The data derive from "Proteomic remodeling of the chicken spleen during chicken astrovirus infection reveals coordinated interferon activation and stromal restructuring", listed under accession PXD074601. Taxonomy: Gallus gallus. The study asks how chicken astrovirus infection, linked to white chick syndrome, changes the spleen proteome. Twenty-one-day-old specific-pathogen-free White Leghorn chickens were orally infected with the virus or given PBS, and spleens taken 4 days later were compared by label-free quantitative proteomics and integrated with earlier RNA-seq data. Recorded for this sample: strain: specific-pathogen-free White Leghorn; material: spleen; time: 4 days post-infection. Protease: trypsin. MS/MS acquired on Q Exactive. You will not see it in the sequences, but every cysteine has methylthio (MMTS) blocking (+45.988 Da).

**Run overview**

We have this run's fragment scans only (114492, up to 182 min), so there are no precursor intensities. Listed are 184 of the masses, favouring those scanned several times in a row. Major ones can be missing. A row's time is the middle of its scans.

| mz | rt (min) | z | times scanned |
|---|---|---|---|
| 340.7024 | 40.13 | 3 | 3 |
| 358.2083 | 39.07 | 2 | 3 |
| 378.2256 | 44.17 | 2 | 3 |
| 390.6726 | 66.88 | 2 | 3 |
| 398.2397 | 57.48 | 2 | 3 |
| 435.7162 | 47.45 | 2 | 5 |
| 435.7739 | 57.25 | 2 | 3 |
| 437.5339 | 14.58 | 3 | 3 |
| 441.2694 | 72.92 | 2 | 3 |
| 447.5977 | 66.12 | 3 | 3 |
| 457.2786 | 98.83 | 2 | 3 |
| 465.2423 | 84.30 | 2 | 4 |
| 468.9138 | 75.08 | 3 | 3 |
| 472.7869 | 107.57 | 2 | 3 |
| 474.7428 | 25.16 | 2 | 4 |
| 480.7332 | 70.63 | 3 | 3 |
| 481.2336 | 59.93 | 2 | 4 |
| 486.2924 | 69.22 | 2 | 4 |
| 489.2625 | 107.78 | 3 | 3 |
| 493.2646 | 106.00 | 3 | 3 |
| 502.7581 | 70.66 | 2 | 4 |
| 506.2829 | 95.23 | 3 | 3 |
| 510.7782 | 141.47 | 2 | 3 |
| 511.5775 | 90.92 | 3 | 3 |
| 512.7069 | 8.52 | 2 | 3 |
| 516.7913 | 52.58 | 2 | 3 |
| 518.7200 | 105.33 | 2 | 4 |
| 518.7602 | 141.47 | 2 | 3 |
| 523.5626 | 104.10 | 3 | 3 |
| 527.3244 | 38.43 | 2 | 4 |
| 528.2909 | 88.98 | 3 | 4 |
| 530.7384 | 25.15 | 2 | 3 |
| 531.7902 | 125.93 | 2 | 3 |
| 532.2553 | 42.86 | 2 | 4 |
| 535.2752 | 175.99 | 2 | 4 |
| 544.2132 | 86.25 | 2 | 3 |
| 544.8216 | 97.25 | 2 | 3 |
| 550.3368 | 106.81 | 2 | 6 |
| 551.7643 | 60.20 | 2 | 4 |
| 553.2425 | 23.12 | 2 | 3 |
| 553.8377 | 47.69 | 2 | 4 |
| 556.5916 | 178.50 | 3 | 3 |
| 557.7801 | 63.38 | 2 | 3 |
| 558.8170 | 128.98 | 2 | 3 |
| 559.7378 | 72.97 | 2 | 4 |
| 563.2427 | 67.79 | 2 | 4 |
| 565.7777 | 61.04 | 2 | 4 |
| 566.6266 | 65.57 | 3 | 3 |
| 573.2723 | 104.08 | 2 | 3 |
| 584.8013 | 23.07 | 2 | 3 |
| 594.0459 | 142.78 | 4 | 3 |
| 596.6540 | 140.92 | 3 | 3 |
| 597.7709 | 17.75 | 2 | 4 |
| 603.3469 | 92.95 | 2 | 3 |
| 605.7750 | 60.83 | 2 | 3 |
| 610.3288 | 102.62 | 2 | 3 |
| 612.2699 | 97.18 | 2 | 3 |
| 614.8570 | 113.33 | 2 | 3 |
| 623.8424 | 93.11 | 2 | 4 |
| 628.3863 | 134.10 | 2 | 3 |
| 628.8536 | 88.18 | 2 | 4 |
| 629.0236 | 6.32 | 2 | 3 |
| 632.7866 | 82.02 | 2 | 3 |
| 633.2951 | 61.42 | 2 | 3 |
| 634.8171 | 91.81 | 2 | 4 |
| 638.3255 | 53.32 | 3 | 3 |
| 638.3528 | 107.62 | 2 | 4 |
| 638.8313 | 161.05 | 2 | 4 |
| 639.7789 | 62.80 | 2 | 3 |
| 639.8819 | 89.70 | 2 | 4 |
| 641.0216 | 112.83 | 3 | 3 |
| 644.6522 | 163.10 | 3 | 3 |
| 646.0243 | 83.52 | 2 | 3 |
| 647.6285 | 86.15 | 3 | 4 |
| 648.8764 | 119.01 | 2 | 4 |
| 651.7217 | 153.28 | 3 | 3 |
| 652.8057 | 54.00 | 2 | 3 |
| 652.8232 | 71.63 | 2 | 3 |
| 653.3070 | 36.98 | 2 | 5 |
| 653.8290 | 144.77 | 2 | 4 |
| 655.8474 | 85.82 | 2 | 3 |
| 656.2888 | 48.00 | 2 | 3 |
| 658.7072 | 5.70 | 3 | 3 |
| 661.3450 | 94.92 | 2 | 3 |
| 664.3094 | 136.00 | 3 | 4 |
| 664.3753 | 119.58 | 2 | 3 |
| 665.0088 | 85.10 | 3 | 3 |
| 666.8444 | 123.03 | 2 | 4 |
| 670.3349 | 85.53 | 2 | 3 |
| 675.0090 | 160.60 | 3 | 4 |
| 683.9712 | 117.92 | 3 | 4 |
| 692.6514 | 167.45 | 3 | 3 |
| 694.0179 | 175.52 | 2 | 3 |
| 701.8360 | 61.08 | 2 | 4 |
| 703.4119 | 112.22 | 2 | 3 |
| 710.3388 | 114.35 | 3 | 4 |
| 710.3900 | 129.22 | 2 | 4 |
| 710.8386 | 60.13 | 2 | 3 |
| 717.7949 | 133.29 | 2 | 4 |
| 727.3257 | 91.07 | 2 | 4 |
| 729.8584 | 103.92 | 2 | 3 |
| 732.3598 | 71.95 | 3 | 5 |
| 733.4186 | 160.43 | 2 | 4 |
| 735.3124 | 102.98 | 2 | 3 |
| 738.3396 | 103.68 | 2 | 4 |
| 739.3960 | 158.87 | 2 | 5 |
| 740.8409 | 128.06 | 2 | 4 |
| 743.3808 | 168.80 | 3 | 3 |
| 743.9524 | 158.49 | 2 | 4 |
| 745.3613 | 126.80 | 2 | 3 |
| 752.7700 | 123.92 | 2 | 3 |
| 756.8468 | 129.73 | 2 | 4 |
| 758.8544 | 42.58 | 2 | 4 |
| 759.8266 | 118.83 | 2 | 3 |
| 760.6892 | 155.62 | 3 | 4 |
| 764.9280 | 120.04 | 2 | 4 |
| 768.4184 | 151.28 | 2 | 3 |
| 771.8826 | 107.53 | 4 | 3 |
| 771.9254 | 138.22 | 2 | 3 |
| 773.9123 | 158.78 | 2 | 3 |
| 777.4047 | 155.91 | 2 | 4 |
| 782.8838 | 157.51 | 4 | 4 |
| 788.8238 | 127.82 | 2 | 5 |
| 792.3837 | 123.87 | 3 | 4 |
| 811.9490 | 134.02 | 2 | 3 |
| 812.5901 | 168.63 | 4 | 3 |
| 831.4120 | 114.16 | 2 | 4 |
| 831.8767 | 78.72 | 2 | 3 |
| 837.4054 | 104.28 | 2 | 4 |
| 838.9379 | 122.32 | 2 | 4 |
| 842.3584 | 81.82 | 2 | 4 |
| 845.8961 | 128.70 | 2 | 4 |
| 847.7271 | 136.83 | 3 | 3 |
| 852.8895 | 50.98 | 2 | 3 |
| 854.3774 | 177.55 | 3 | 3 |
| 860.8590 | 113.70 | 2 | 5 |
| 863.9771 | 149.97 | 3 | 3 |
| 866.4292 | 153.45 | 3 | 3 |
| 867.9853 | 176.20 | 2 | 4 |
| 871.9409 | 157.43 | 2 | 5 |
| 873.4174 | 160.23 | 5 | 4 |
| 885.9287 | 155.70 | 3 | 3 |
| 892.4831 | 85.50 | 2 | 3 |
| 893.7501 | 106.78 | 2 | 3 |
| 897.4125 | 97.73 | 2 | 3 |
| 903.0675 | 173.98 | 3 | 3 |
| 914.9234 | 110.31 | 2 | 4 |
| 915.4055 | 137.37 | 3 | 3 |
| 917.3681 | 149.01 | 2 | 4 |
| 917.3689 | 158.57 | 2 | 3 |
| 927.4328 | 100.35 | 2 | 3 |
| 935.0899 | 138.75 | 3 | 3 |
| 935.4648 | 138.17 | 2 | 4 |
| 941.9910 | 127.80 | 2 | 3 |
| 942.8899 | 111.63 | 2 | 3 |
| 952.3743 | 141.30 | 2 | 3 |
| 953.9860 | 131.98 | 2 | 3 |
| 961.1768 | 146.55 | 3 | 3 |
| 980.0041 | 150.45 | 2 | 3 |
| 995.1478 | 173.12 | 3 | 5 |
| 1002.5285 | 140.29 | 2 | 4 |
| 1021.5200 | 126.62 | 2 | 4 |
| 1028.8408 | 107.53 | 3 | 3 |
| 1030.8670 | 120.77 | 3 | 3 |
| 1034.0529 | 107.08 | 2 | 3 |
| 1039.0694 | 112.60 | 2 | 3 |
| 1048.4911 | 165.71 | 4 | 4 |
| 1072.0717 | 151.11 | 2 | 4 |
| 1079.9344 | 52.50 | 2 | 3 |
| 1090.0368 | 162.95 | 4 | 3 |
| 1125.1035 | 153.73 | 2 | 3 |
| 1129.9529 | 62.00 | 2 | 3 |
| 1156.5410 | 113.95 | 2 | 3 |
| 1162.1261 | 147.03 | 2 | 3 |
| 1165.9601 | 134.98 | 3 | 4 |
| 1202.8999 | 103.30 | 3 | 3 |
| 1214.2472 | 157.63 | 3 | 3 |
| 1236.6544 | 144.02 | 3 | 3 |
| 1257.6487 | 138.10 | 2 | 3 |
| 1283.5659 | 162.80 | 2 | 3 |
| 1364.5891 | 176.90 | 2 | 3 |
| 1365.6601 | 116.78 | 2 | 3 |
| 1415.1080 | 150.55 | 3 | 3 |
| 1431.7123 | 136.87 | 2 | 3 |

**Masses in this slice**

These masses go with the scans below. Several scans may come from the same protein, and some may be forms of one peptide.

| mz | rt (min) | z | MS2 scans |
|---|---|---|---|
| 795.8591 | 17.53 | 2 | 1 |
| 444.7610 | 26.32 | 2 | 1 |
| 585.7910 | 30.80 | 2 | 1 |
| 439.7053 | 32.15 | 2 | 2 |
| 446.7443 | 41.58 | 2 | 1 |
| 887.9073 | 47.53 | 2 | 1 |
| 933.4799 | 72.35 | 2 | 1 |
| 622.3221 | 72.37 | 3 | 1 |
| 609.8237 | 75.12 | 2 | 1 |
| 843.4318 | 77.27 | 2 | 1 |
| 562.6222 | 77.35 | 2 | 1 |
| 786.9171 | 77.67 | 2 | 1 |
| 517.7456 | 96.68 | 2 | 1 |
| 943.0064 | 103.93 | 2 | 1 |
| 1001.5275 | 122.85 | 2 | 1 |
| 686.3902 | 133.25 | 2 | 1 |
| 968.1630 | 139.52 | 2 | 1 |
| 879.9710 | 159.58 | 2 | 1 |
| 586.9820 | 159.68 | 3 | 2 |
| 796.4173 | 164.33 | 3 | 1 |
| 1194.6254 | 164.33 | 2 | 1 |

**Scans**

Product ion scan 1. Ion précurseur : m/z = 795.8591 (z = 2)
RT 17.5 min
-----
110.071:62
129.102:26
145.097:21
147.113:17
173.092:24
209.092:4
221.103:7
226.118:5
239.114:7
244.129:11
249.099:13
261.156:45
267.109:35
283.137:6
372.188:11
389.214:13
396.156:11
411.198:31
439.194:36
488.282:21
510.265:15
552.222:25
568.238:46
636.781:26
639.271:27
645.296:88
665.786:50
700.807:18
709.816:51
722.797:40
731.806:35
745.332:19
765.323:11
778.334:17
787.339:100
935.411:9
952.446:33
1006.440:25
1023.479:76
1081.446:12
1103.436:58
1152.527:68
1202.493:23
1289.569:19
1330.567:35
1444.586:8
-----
Proposed peptide: TAEHEAAQQDVQNK plus a sodium ion in place of a proton (+21.982 Da), site not determined, fairly high
Protein: Kinectin (KTN1, Q90631)
Annotated peaks: y1 (147.113), y2 (261.156), y3 (389.214), y4 (488.282), y8 (952.446), y9 (1023.479), y10 (1152.527), y11(2+) (645.296), y12(2+) (709.816), y13(2+) (745.332), b2 (173.092), b4 (439.194), b5 (568.238), b6 (639.271), b10 (1103.436), b10(2+) (552.222), b11 (1202.493), b12 (1330.567), b12(2+) (665.786), y1-H2O (129.102), y2-NH3 (244.129), y3-NH3 (372.188), y8-NH3 (935.411), y11-NH3(2+) (636.781), y12-H2O(2+) (700.807), a2 (145.097), a4 (411.198), precursor-NH3(2+) (787.339), int EH-CO (239.114), int EH-H2O (249.099), int EH (267.109), immonium H (110.071)

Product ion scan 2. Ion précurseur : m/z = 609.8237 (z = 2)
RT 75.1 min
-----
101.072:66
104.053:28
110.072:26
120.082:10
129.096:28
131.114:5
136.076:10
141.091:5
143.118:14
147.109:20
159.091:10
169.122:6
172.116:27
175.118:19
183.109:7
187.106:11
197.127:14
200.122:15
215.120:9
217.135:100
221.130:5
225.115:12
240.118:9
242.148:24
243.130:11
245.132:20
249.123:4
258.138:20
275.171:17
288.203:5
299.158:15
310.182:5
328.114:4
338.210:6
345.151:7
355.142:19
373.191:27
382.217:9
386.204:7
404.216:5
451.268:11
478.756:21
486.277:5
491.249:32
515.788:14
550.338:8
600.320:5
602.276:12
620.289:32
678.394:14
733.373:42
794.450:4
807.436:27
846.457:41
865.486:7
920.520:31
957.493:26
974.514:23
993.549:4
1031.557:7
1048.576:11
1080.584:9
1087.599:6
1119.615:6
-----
Proposed peptide: MLQLIESEQK, high
Protein: Kinectin (KTN1, Q90631)
Annotated peaks: y2 (275.171), y3 (404.216), y4 (491.249), y5 (620.289), y6 (733.373), y7 (846.457), y8 (974.514), y9 (1087.599), b2 (245.132), b3 (373.191), b4 (486.277), y3-H2O (386.204), y5-H2O (602.276), y8-NH3 (957.493), y8-H2O(2+) (478.756), a2 (217.135), int LQ (242.148), immonium Q (101.072), immonium M (104.053)
Looks chimeric with: VAQLEQVYIR (2+, m/z 609.85): y1 (175.118), y2 (288.203), y3 (451.268), y4 (550.338), y5 (678.394), y6 (807.436), y7 (920.520), y8 (1048.576), y9 (1119.615)

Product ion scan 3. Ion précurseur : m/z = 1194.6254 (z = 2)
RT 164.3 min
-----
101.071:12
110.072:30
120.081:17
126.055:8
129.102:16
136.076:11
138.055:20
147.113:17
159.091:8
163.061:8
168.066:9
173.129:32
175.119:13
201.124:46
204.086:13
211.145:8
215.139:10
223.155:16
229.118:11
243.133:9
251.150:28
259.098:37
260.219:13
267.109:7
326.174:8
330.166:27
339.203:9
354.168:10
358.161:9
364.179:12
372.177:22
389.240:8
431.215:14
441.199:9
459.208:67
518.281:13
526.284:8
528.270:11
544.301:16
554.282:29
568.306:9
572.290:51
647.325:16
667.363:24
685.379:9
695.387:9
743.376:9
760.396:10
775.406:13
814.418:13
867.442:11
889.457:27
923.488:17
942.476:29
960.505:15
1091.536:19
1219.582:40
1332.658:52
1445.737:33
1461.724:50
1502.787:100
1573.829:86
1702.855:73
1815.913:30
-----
Proposed peptide: TVEELLEAGLIQMANKEEELK as its M+1 isotope, high
Protein: Kinectin (KTN1, Q90631)
Annotated peaks: y1 (147.113), y3 (389.240), y4 (518.281), y5 (647.325), y6 (775.406), y7 (889.457), y8 (960.505), y9 (1091.536), y10 (1219.582), y11 (1332.658), y13 (1502.787), y14 (1573.829), y15 (1702.855), b2 (201.124), b3 (330.166), b4 (459.208), b5 (572.290), b6 (685.379), b7 (814.418), b9 (942.476), y1-H2O (129.102), y13-NH3(2+) (743.376), b4-H2O (441.199), b5-H2O (554.282), b6-H2O (667.363), b8-H2O (867.442), a2 (173.129), a4 (431.215), a5 (544.301), int EL-CO (215.139), int VE (229.118), int EL (243.133), int EEL-H2O (354.168), int VEE (358.161), int EEL (372.177), immonium Q (101.071)

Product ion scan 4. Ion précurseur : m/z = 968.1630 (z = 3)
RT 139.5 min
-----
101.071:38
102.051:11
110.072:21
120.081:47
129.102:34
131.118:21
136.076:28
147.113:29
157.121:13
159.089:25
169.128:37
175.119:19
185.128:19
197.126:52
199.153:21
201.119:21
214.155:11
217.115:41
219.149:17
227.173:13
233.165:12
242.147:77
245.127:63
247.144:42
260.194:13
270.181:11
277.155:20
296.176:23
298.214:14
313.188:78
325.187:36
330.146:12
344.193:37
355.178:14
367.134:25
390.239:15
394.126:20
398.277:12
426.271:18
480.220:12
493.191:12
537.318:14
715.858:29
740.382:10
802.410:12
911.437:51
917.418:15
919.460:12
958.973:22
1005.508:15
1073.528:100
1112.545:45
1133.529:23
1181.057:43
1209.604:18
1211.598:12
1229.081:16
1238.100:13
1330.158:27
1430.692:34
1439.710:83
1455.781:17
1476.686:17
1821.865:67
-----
Proposed peptide: LQALLSEPVQPTFEANKDLLEEMER as its M+2 isotope, fairly high
Protein: Kinectin (KTN1, Q90631)
Annotated peaks: y1 (175.119), y7 (919.460), y12 (1476.686), y15 (1821.865), y15(2+) (911.437), y18(2+) (1073.528), y21(2+) (1238.100), y23(2+) (1330.158), b2 (242.147), b3 (313.188), b4 (426.271), y21-H2O(2+) (1229.081), a2 (214.155), a4 (398.277), int ALL (298.214), int PVQ (325.187), immonium Q (101.071), immonium F (120.081)

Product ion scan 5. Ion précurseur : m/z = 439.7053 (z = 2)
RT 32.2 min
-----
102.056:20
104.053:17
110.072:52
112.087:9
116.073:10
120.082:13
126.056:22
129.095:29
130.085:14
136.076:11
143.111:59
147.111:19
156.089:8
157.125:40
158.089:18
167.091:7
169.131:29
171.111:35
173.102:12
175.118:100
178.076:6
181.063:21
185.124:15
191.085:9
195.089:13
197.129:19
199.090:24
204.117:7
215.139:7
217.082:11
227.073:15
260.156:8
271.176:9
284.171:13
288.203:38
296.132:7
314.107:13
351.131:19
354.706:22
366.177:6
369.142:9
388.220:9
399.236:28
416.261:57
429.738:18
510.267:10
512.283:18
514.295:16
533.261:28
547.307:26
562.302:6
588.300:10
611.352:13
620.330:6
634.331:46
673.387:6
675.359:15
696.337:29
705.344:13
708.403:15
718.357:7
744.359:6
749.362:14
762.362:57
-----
Proposed peptide: EDSMQLR, high
Protein: Kinectin (KTN1, Q90631)
Annotated peaks: y1 (175.118), y2 (288.203), y3 (416.261), y4 (547.307), y5 (634.331), y6 (749.362), y2-NH3 (271.176), y3-NH3 (399.236), y6-H2O(2+) (366.177), a1 (102.056), a2 (217.082), immonium M (104.053), immonium R-NH3 (112.087)

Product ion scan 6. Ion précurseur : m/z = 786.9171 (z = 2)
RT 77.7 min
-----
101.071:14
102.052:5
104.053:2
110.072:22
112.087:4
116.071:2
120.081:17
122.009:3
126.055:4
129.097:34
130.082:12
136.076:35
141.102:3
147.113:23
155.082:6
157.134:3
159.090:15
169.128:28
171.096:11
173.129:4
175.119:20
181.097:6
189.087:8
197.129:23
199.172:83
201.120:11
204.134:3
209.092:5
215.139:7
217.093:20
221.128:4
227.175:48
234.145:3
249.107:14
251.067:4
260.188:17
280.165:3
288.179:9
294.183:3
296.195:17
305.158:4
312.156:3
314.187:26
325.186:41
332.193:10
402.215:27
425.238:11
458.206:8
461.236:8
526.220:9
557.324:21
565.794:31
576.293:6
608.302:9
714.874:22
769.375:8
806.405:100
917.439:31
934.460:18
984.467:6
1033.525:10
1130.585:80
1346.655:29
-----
Proposed peptide: LLSEPVQPTFEANK, high
Protein: Kinectin (KTN1, Q90631)
Annotated peaks: y1 (147.113), y3 (332.193), y4 (461.236), y5 (608.302), y7 (806.405), y8 (934.460), y9 (1033.525), y10 (1130.585), y10(2+) (565.794), y12 (1346.655), b2 (227.175), y8-NH3 (917.439), b3-H2O (296.195), b4-H2O (425.238), int PV (197.129), int PVQ (325.186), immonium Q (101.071), immonium F (120.081)

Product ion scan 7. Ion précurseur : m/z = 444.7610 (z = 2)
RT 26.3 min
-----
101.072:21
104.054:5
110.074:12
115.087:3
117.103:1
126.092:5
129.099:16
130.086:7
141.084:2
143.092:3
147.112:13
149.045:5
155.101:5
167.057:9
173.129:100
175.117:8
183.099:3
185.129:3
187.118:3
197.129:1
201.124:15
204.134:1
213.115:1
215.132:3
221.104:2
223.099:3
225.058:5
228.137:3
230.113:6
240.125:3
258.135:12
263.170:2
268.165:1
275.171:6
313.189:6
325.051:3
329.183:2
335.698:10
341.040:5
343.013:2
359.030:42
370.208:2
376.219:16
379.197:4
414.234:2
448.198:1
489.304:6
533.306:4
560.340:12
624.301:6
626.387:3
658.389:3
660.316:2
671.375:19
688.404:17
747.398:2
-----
Proposed peptide: TVQALTQK, high
Protein: Kinectin (KTN1, Q90631)
Annotated peaks: y1 (147.112), y2 (275.171), y3 (376.219), y4 (489.304), y5 (560.340), y6 (688.404), b2 (201.124), b3 (329.183), y1-NH3 (130.086), y6-NH3 (671.375), y6-H2O(2+) (335.698), a2 (173.129), int AL (185.129), int TQ (230.113), int QAL (313.189), int QALT (414.234), immonium Q (101.072)

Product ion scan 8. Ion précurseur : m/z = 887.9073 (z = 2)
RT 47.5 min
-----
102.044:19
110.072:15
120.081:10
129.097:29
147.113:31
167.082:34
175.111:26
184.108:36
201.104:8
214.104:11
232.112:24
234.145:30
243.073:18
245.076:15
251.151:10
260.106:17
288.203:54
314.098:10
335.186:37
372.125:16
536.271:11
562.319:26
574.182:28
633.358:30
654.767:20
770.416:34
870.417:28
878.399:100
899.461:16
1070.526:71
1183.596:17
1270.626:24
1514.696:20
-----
Proposed peptide: QMEDSLGNEHANLTSK as its M+1 isotope, high
Protein: Kinectin (KTN1, Q90631)
Annotated peaks: y1 (147.113), y2 (234.145), y3 (335.186), y5 (562.319), y6 (633.358), y7 (770.416), y8 (899.461), y10 (1070.526), y11 (1183.596), y12 (1270.626), y14 (1514.696), b2 (260.106), b3-NH3 (372.125), b5-NH3 (574.182), b12-H2O(2+) (654.767), a2 (232.112), precursor-H2O(2+) (878.399), int ED (245.076), immonium H (110.072)

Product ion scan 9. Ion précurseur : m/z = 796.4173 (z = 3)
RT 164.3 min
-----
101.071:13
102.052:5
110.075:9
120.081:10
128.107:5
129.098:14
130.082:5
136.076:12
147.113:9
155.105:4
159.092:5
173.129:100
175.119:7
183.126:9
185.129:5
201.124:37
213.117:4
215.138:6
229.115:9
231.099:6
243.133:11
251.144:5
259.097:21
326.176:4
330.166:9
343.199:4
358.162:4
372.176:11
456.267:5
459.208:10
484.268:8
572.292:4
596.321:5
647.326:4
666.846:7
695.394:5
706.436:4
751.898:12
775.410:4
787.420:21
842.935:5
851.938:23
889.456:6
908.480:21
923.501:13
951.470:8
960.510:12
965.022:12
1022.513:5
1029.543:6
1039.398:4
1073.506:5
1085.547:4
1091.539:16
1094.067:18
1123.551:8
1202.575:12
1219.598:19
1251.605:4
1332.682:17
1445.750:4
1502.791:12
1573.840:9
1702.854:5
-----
Proposed peptide: TVEELLEAGLIQMANKEEELK, high
Protein: Kinectin (KTN1, Q90631)
Annotated peaks: y1 (147.113), y5 (647.326), y7 (889.456), y9 (1091.539), y10 (1219.598), y11 (1332.682), y11(2+) (666.846), y13 (1502.791), y13(2+) (751.898), y14(2+) (787.420), y15 (1702.854), y15(2+) (851.938), y16(2+) (908.480), y17(2+) (965.022), y18(2+) (1029.543), y19(2+) (1094.067), b2 (201.124), b3 (330.166), b4 (459.208), b5 (572.292), y10-NH3 (1202.575), y15-H2O(2+) (842.935), y19-NH3(2+) (1085.547), a2 (173.129), int EL-CO (215.138), int EL (243.133), int VEE (358.162), int EEL (372.176), immonium Q (101.071)

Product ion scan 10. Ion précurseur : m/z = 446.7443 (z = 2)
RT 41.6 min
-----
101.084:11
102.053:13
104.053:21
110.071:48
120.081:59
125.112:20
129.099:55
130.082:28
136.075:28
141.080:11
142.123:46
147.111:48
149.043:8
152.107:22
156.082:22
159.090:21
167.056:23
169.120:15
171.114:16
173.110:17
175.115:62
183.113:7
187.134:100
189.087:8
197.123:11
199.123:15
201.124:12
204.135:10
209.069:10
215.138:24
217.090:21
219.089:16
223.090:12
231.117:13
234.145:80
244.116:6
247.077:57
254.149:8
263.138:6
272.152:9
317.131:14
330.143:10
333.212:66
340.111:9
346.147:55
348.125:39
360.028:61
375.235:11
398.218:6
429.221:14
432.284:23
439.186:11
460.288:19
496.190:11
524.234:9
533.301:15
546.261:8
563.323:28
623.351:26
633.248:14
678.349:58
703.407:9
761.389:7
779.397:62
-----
Proposed peptide: LTDMVVSK, high
Protein: Kinectin (KTN1, Q90631)
Annotated peaks: y1 (147.111), y2 (234.145), y3 (333.212), y4 (432.284), y5 (563.323), y6 (678.349), y7 (779.397), b2 (215.138), y7-H2O (761.389), int TDM (348.125), immonium M (104.053)

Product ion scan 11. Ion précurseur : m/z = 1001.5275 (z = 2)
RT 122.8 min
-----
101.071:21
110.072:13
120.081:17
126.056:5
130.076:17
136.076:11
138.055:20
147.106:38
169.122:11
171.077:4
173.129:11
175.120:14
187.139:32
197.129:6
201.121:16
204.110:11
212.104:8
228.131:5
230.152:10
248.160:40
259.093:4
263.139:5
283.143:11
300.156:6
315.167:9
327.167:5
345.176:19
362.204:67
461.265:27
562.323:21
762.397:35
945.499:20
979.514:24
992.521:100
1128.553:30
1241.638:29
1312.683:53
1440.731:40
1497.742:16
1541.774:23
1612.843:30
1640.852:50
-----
Proposed peptide: TLEEQLREELAQTVNTK, fairly high
Protein: Kinectin (KTN1, Q90631)
Annotated peaks: y2 (248.160), y3 (362.204), y5 (562.323), b9 (1128.553), b10 (1241.638), b11 (1312.683), b12 (1440.731), b13 (1541.774), b14 (1640.852), y2-H2O (230.152), y3-NH3 (345.176), b2-H2O (197.129), b13-H2O(2+) (762.397), precursor-H2O(2+) (992.521), int EE (259.093), int TVN (315.167), immonium Q (101.071)

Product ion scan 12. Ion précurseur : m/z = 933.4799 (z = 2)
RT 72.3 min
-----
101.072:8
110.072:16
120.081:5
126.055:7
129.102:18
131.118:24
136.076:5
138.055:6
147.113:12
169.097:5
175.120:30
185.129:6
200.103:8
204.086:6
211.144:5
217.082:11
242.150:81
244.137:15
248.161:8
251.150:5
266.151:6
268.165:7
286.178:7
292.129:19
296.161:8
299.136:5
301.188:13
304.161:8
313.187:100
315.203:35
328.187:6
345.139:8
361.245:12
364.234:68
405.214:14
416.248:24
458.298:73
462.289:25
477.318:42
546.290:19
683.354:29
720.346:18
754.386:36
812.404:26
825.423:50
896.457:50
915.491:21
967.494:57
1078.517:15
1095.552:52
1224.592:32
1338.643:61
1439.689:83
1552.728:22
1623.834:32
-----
Proposed peptide: LQALTNEQAAAAHELER as its M+1 isotope, high
Protein: Kinectin (KTN1, Q90631)
Annotated peaks: y1 (175.120), y2 (304.161), y4 (546.290), y5 (683.354), y6 (754.386), y7 (825.423), y8 (896.457), y9 (967.494), y10 (1095.552), y11 (1224.592), y12 (1338.643), y13 (1439.689), y13(2+) (720.346), y15(2+) (812.404), b2 (242.150), b3 (313.187), y10-NH3 (1078.517), b3-NH3 (296.161), int AL (185.129), int QA (200.103), int ALT-H2O (268.165), int ALT (286.178), int TNE (345.139), immonium Q (101.072), immonium H (110.072)

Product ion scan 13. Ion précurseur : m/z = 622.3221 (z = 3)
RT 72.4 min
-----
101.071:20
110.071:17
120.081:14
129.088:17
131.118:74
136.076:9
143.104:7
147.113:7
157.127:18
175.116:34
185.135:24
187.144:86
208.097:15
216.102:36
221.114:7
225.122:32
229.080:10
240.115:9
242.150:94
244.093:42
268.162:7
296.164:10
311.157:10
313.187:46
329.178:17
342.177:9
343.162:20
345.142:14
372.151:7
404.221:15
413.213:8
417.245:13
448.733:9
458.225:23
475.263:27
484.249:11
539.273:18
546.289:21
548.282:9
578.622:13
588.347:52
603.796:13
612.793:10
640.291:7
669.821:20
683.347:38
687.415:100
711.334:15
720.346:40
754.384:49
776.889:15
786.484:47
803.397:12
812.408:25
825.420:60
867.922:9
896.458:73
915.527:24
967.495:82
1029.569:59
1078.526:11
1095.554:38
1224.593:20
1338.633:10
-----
Proposed peptide: LQALTNEQAAAAHELER, high
Protein: Kinectin (KTN1, Q90631)
Annotated peaks: y1 (175.116), y3 (417.245), y4 (546.289), y5 (683.347), y5(2+) (342.177), y6 (754.384), y7 (825.420), y7(2+) (413.213), y8 (896.458), y8(2+) (448.733), y9 (967.495), y9(2+) (484.249), y10 (1095.554), y10(2+) (548.282), y11 (1224.593), y12 (1338.633), y12(2+) (669.821), y13(2+) (720.346), y14(2+) (776.889), y15(2+) (812.408), b2 (242.150), b3 (313.187), y10-NH3 (1078.526), y10-H2O(2+) (539.273), y11-H2O(2+) (603.796), y15-H2O(2+) (803.397), y16-NH3(2+) (867.922), b2-NH3 (225.122), int NE (244.093), int TNE (345.142), int NEQ (372.151), immonium Q (101.071), immonium H (110.071)
Looks chimeric with: TLNEVVIASAAR (2+, m/z 622.36): b4 (458.225), y5 (475.263), y6 (588.347), y7 (687.415), y8 (786.484), y9 (915.527), y10 (1029.569)

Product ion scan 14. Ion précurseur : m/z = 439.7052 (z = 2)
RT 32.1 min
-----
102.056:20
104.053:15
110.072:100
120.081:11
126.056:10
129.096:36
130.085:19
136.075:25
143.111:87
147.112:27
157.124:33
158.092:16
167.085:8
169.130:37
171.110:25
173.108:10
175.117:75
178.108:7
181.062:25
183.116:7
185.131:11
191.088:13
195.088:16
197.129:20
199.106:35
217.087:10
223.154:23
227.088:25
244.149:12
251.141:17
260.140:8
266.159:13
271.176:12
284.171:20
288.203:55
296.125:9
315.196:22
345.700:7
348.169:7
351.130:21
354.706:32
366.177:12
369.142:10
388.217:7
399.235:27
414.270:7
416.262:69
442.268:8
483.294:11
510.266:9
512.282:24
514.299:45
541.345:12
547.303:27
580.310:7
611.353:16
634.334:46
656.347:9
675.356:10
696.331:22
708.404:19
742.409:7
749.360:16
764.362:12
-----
The same precursor as scan 5 and at about the same time. Shared peaks include scan 5's y1, y2, y3, y4, y5 and y6.
Proposed peptide: EDSMQLR, high
Protein: Kinectin (KTN1, Q90631)
Annotated peaks: y1 (175.117), y2 (288.203), y3 (416.262), y4 (547.303), y5 (634.334), y6 (749.360), y1-NH3 (158.092), y2-NH3 (271.176), y3-NH3 (399.235), y6-H2O(2+) (366.177), a1 (102.056), immonium M (104.053)

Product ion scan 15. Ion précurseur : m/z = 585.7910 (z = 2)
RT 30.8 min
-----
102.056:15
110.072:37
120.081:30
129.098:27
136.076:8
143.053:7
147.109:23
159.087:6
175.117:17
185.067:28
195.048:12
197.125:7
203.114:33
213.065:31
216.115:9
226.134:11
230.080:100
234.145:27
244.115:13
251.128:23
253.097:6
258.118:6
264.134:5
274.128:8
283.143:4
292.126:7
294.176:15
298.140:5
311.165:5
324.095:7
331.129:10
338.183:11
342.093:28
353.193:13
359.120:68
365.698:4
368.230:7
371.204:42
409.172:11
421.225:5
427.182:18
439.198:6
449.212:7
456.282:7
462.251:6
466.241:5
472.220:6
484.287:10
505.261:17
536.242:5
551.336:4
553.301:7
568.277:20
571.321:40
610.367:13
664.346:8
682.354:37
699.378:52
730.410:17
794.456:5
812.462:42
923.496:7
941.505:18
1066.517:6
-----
Proposed peptide: DNEIQSLHSK, high
Protein: Kinectin (KTN1, Q90631)
Annotated peaks: y2 (234.145), y3 (371.204), y4 (484.287), y5 (571.321), y6 (699.378), y7 (812.462), y8 (941.505), b2 (230.080), b3 (359.120), y3-H2O (353.193), y6-NH3 (682.354), y7-H2O (794.456), y8-H2O (923.496), y8-H2O(2+) (462.251), b3-NH3 (342.093), a3 (331.129), int SLH (338.183), int QSLH (466.241), immonium E (102.056), immonium H (110.072)

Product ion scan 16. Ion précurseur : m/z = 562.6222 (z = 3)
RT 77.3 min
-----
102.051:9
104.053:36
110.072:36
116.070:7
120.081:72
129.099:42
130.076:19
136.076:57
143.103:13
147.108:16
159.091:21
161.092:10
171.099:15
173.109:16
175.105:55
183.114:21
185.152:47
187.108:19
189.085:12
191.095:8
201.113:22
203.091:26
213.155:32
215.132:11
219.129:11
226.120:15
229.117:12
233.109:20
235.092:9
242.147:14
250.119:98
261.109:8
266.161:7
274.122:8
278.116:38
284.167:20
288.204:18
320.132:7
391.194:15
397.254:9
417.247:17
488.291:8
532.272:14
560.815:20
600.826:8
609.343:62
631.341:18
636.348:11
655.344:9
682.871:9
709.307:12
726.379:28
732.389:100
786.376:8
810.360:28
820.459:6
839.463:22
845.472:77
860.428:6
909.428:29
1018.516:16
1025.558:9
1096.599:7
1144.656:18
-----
Proposed peptide: MAAQTSASVLAEELHK, fairly high
Protein: Kinectin (KTN1, Q90631)
Annotated peaks: y2 (284.167), y3 (397.254), y5 (655.344), y6 (726.379), y7 (839.463), y9 (1025.558), y10 (1096.599), b3 (274.122), y2-H2O (266.161), immonium M (104.053), immonium H (110.072)

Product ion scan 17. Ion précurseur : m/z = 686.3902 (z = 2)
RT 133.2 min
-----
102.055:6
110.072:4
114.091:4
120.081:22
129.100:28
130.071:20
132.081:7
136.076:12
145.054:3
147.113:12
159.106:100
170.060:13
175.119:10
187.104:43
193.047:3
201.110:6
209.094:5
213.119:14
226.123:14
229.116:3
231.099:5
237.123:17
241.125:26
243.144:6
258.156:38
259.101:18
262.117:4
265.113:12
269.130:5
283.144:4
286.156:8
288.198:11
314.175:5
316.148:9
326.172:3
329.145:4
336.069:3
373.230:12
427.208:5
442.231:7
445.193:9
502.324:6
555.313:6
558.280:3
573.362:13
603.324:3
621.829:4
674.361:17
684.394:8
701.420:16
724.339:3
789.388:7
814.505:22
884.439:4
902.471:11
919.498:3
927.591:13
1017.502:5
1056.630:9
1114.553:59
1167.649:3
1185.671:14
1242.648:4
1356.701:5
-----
Proposed peptide: SVEELLQAEILK, high
Protein: Kinectin (KTN1, Q90631)
Annotated peaks: y1 (147.113), y4 (502.324), y5 (573.362), y6 (701.420), y7 (814.505), y8 (927.591), y9 (1056.630), y10 (1185.671), b3 (316.148), b4 (445.193), b5 (558.280), y6-NH3 (684.394), immonium E (102.055)
Looks chimeric with: WVTYFNKPDIDAWELR (3+, m/z 685.01): y1 (175.119), b2 (286.156), y4 (603.324), y5 (674.361), y6 (789.388), y7 (902.471), y8 (1017.502), y9 (1114.553), y10 (1242.648), y11 (1356.701)

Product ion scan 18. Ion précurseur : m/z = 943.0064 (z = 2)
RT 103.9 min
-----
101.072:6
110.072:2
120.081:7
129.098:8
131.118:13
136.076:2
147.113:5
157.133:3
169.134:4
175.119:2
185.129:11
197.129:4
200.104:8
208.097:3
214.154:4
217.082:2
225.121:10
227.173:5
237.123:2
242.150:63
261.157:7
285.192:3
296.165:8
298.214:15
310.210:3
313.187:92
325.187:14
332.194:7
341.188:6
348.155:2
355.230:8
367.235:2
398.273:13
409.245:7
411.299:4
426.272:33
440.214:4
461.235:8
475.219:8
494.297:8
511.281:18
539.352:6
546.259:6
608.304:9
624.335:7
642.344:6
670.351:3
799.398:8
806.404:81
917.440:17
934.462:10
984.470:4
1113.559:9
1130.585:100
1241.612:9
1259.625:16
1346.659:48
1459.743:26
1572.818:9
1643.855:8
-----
Compared with scan 6, the neutral mass is about 312.18 Da heavier. The peaks in common include scan 6's y1, y3, y4, y5, y7, y8, y10 and y12. Moved by the same mass: scan 6's b2 to 539.352 (b5 here).
Proposed peptide: LQALLSEPVQPTFEANK, high
Protein: Kinectin (KTN1, Q90631)
Annotated peaks: y1 (147.113), y2 (261.157), y3 (332.194), y4 (461.235), y5 (608.304), y7 (806.404), y8 (934.462), y10 (1130.585), y11 (1259.625), y12 (1346.659), y13 (1459.743), y14 (1572.818), y15 (1643.855), b2 (242.150), b3 (313.187), b4 (426.272), b5 (539.352), y8-NH3 (917.440), y10-NH3 (1113.559), y11-H2O (1241.612), b2-NH3 (225.121), b4-NH3 (409.245), a2 (214.154), a3 (285.192), a4 (398.273), int AL-CO (157.133), int PV-CO (169.134), int AL (185.129), int PV (197.129), int QA (200.104), int SE (217.082), int ALL (298.214), int PVQ (325.187), int FEA (348.155), int PTFE (475.219), int PTFEA (546.259), immonium Q (101.072), immonium F (120.081)

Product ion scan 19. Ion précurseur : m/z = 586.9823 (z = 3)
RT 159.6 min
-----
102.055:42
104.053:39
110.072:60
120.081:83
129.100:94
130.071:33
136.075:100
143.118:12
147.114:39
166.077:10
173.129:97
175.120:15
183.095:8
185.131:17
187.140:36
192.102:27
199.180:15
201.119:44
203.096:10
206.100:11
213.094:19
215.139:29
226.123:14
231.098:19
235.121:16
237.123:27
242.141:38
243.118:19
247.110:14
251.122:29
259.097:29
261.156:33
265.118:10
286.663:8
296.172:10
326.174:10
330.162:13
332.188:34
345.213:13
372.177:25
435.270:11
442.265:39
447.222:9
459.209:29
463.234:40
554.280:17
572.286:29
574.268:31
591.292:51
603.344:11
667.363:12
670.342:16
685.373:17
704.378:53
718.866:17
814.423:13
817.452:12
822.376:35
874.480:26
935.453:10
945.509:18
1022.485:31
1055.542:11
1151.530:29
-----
Compared with scan 9, this peptide measures about 628.31 Da lighter. The peaks in common include that scan's b3, b4, b5 and y1. Shifted by that mass: scan 9's y7 to 261.156 (y2 here), y9 to 463.234 (y4 here), y10 to 591.292 (y5 here), y11 to 704.378 (y6 here), y13 to 874.480 (y8 here).
Proposed peptide: TVEELLEAGLIQMANK, high
Protein: Kinectin (KTN1, Q90631)
Annotated peaks: y1 (147.114), y2 (261.156), y3 (332.188), y4 (463.234), y5 (591.292), y6 (704.378), y7 (817.452), y8 (874.480), y9 (945.509), b3 (330.162), b4 (459.209), b5 (572.286), b6 (685.373), b7 (814.423), b10 (1055.542), y1-H2O (129.100), y5-NH3 (574.268), b5-H2O (554.280), b6-H2O (667.363), a2 (173.129), int EEL (372.177), immonium E (102.055), immonium M (104.053)

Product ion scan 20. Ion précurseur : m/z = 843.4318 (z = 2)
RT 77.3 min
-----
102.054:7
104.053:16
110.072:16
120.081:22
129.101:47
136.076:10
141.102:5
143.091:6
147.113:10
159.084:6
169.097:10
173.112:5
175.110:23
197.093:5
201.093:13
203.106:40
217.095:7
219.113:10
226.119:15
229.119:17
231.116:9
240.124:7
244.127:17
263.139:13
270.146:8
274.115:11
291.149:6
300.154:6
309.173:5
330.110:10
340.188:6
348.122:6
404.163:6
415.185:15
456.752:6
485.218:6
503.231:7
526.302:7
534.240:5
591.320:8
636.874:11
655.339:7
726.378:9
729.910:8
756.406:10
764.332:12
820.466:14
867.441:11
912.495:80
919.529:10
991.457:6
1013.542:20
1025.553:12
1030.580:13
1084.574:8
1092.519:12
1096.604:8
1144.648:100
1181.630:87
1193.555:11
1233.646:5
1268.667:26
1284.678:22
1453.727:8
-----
Same neutral mass as scan 16, in a different charge state and at about the same time. The peaks in common include that scan's y5, y6, y9 and y10.
Proposed peptide: MAAQTSASVLAEELHK, fairly high
Protein: Kinectin (KTN1, Q90631)
Annotated peaks: y1 (147.113), y4 (526.302), y5 (655.339), y6 (726.378), y9 (1025.553), y10 (1096.604), y12 (1284.678), b5 (503.231), y1-H2O (129.101), b5-H2O (485.218), immonium E (102.054), immonium M (104.053), immonium H (110.072)

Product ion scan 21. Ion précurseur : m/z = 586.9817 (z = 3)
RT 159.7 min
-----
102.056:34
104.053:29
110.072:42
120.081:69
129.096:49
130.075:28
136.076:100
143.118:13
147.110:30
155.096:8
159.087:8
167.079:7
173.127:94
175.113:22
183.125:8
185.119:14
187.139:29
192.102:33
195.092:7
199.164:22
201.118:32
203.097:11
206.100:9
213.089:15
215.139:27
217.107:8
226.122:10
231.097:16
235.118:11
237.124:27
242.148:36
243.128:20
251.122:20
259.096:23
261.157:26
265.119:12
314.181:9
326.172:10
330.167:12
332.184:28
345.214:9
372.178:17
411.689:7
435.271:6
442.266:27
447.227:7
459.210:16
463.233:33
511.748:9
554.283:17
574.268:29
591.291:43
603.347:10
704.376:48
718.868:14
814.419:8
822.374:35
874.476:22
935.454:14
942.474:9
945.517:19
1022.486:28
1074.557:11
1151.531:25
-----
Same precursor as scan 19 and at about the same time. Recurring here: scan 19's b7, y1, y2, y4, y5, y6, y8 and y9.
Proposed peptide: TVEELLEAGLIQMANK, high
Protein: Kinectin (KTN1, Q90631)
Annotated peaks: y1 (147.110), y2 (261.157), y4 (463.233), y5 (591.291), y6 (704.376), y8 (874.476), y9 (945.517), y10 (1074.557), b3 (330.167), b4 (459.210), b7 (814.419), b9 (942.474), y3-H2O (314.181), y5-NH3 (574.268), b5-H2O (554.283), a2 (173.127), int AGL (242.148), int EEL (372.178), immonium E (102.056), immonium M (104.053)

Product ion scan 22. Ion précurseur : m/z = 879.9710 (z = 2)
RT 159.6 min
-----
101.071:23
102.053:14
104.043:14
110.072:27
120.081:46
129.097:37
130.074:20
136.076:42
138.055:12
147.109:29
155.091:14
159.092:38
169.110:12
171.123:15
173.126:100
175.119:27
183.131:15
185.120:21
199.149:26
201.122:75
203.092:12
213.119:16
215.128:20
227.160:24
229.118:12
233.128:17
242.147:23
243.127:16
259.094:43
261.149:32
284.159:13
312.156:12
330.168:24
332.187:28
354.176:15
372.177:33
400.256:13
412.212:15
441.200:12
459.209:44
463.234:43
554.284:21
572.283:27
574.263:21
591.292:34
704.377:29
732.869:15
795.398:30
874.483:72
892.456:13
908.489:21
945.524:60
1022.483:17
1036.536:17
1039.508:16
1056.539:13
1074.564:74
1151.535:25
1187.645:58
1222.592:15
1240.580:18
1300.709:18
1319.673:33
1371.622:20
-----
The same neutral mass as scan 19, at another charge and at about the same time. The peaks in common include scan 19's b3, b4, y4, y5, y6, y8 and y9.
Proposed peptide: TVEELLEAGLIQMANK, high
Protein: Kinectin (KTN1, Q90631)
Annotated peaks: y4 (463.234), y5 (591.292), y6 (704.377), y8 (874.483), y9 (945.524), y10 (1074.564), y11 (1187.645), b2 (201.122), b3 (330.168), b4 (459.209), y5-NH3 (574.263), y10-H2O (1056.539), b3-H2O (312.156), b4-H2O (441.200), b5-H2O (554.284), a2 (173.126), int VE (229.118), int EE (259.094), int EEL (372.177), immonium Q (101.071)

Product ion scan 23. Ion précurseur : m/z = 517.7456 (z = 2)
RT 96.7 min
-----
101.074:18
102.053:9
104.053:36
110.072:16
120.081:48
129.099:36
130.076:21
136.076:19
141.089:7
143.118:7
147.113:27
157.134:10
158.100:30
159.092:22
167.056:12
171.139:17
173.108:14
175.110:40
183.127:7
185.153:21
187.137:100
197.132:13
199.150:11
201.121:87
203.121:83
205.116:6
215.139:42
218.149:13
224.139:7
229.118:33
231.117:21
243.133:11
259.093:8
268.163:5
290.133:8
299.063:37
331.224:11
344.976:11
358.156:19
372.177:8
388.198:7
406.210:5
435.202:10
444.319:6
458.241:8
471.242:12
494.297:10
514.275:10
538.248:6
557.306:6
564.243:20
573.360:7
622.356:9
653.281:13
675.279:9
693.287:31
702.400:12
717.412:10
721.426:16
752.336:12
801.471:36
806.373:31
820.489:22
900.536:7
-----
Proposed peptide: DLLEEMER, high
Protein: Kinectin (KTN1, Q90631)
Annotated peaks: y3 (435.202), y4 (564.243), y5 (693.287), y6 (806.373), b2 (229.118), b4 (471.242), y5-H2O (675.279), a2 (201.121), int LEE (372.177), immonium E (102.053), immonium M (104.053)
Looks chimeric with: MVVEELLAK (2+, m/z 516.29): y1 (147.113), y2 (218.149), b2 (231.117), y4 (444.319), y5 (573.360), y6 (702.400), y7 (801.471), y8 (900.536)

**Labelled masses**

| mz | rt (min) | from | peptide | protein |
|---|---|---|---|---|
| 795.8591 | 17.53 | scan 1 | TAEHEAAQQDVQNK plus a sodium ion in place of a proton (+21.982 Da), site not determined | KTN1 |
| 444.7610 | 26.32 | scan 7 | TVQALTQK | KTN1 |
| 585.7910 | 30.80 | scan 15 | DNEIQSLHSK | KTN1 |
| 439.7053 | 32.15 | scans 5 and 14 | EDSMQLR | KTN1 |
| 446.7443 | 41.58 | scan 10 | LTDMVVSK | KTN1 |
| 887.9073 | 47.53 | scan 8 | QMEDSLGNEHANLTSK as its M+1 isotope | KTN1 |
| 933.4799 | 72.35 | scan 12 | LQALTNEQAAAAHELER as its M+1 isotope | KTN1 |
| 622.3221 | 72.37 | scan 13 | LQALTNEQAAAAHELER | KTN1 |
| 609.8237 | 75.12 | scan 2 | MLQLIESEQK | KTN1 |
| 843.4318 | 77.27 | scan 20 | MAAQTSASVLAEELHK | KTN1 |
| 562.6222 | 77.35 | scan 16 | MAAQTSASVLAEELHK | KTN1 |
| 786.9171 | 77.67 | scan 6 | LLSEPVQPTFEANK | KTN1 |
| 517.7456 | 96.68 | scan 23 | DLLEEMER | KTN1 |
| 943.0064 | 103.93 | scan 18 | LQALLSEPVQPTFEANK | KTN1 |
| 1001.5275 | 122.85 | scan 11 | TLEEQLREELAQTVNTK | KTN1 |
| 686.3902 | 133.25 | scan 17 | SVEELLQAEILK | KTN1 |
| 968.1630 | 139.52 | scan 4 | LQALLSEPVQPTFEANKDLLEEMER as its M+2 isotope | KTN1 |
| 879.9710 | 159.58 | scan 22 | TVEELLEAGLIQMANK | KTN1 |
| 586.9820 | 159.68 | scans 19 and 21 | TVEELLEAGLIQMANK | KTN1 |
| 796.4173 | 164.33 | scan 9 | TVEELLEAGLIQMANKEEELK | KTN1 |
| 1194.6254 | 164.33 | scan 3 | TVEELLEAGLIQMANKEEELK as its M+1 isotope | KTN1 |

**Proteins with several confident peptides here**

- Scans 1, 2, 3, 4, 5, 6, 7, 8, 9, 10, 11, 12, 13, 14, 15, 16, 17, 18, 19, 20, 21, 22 and 23: 17 peptides of Kinectin (KTN1, Q90631). These scans cover residues 502-515, 520-537, 544-553, 558-564, 586-601, 612-627, 648-664, 678-694, 714-738, 749-769, 815-826 and 833-840 of its 1364 residues.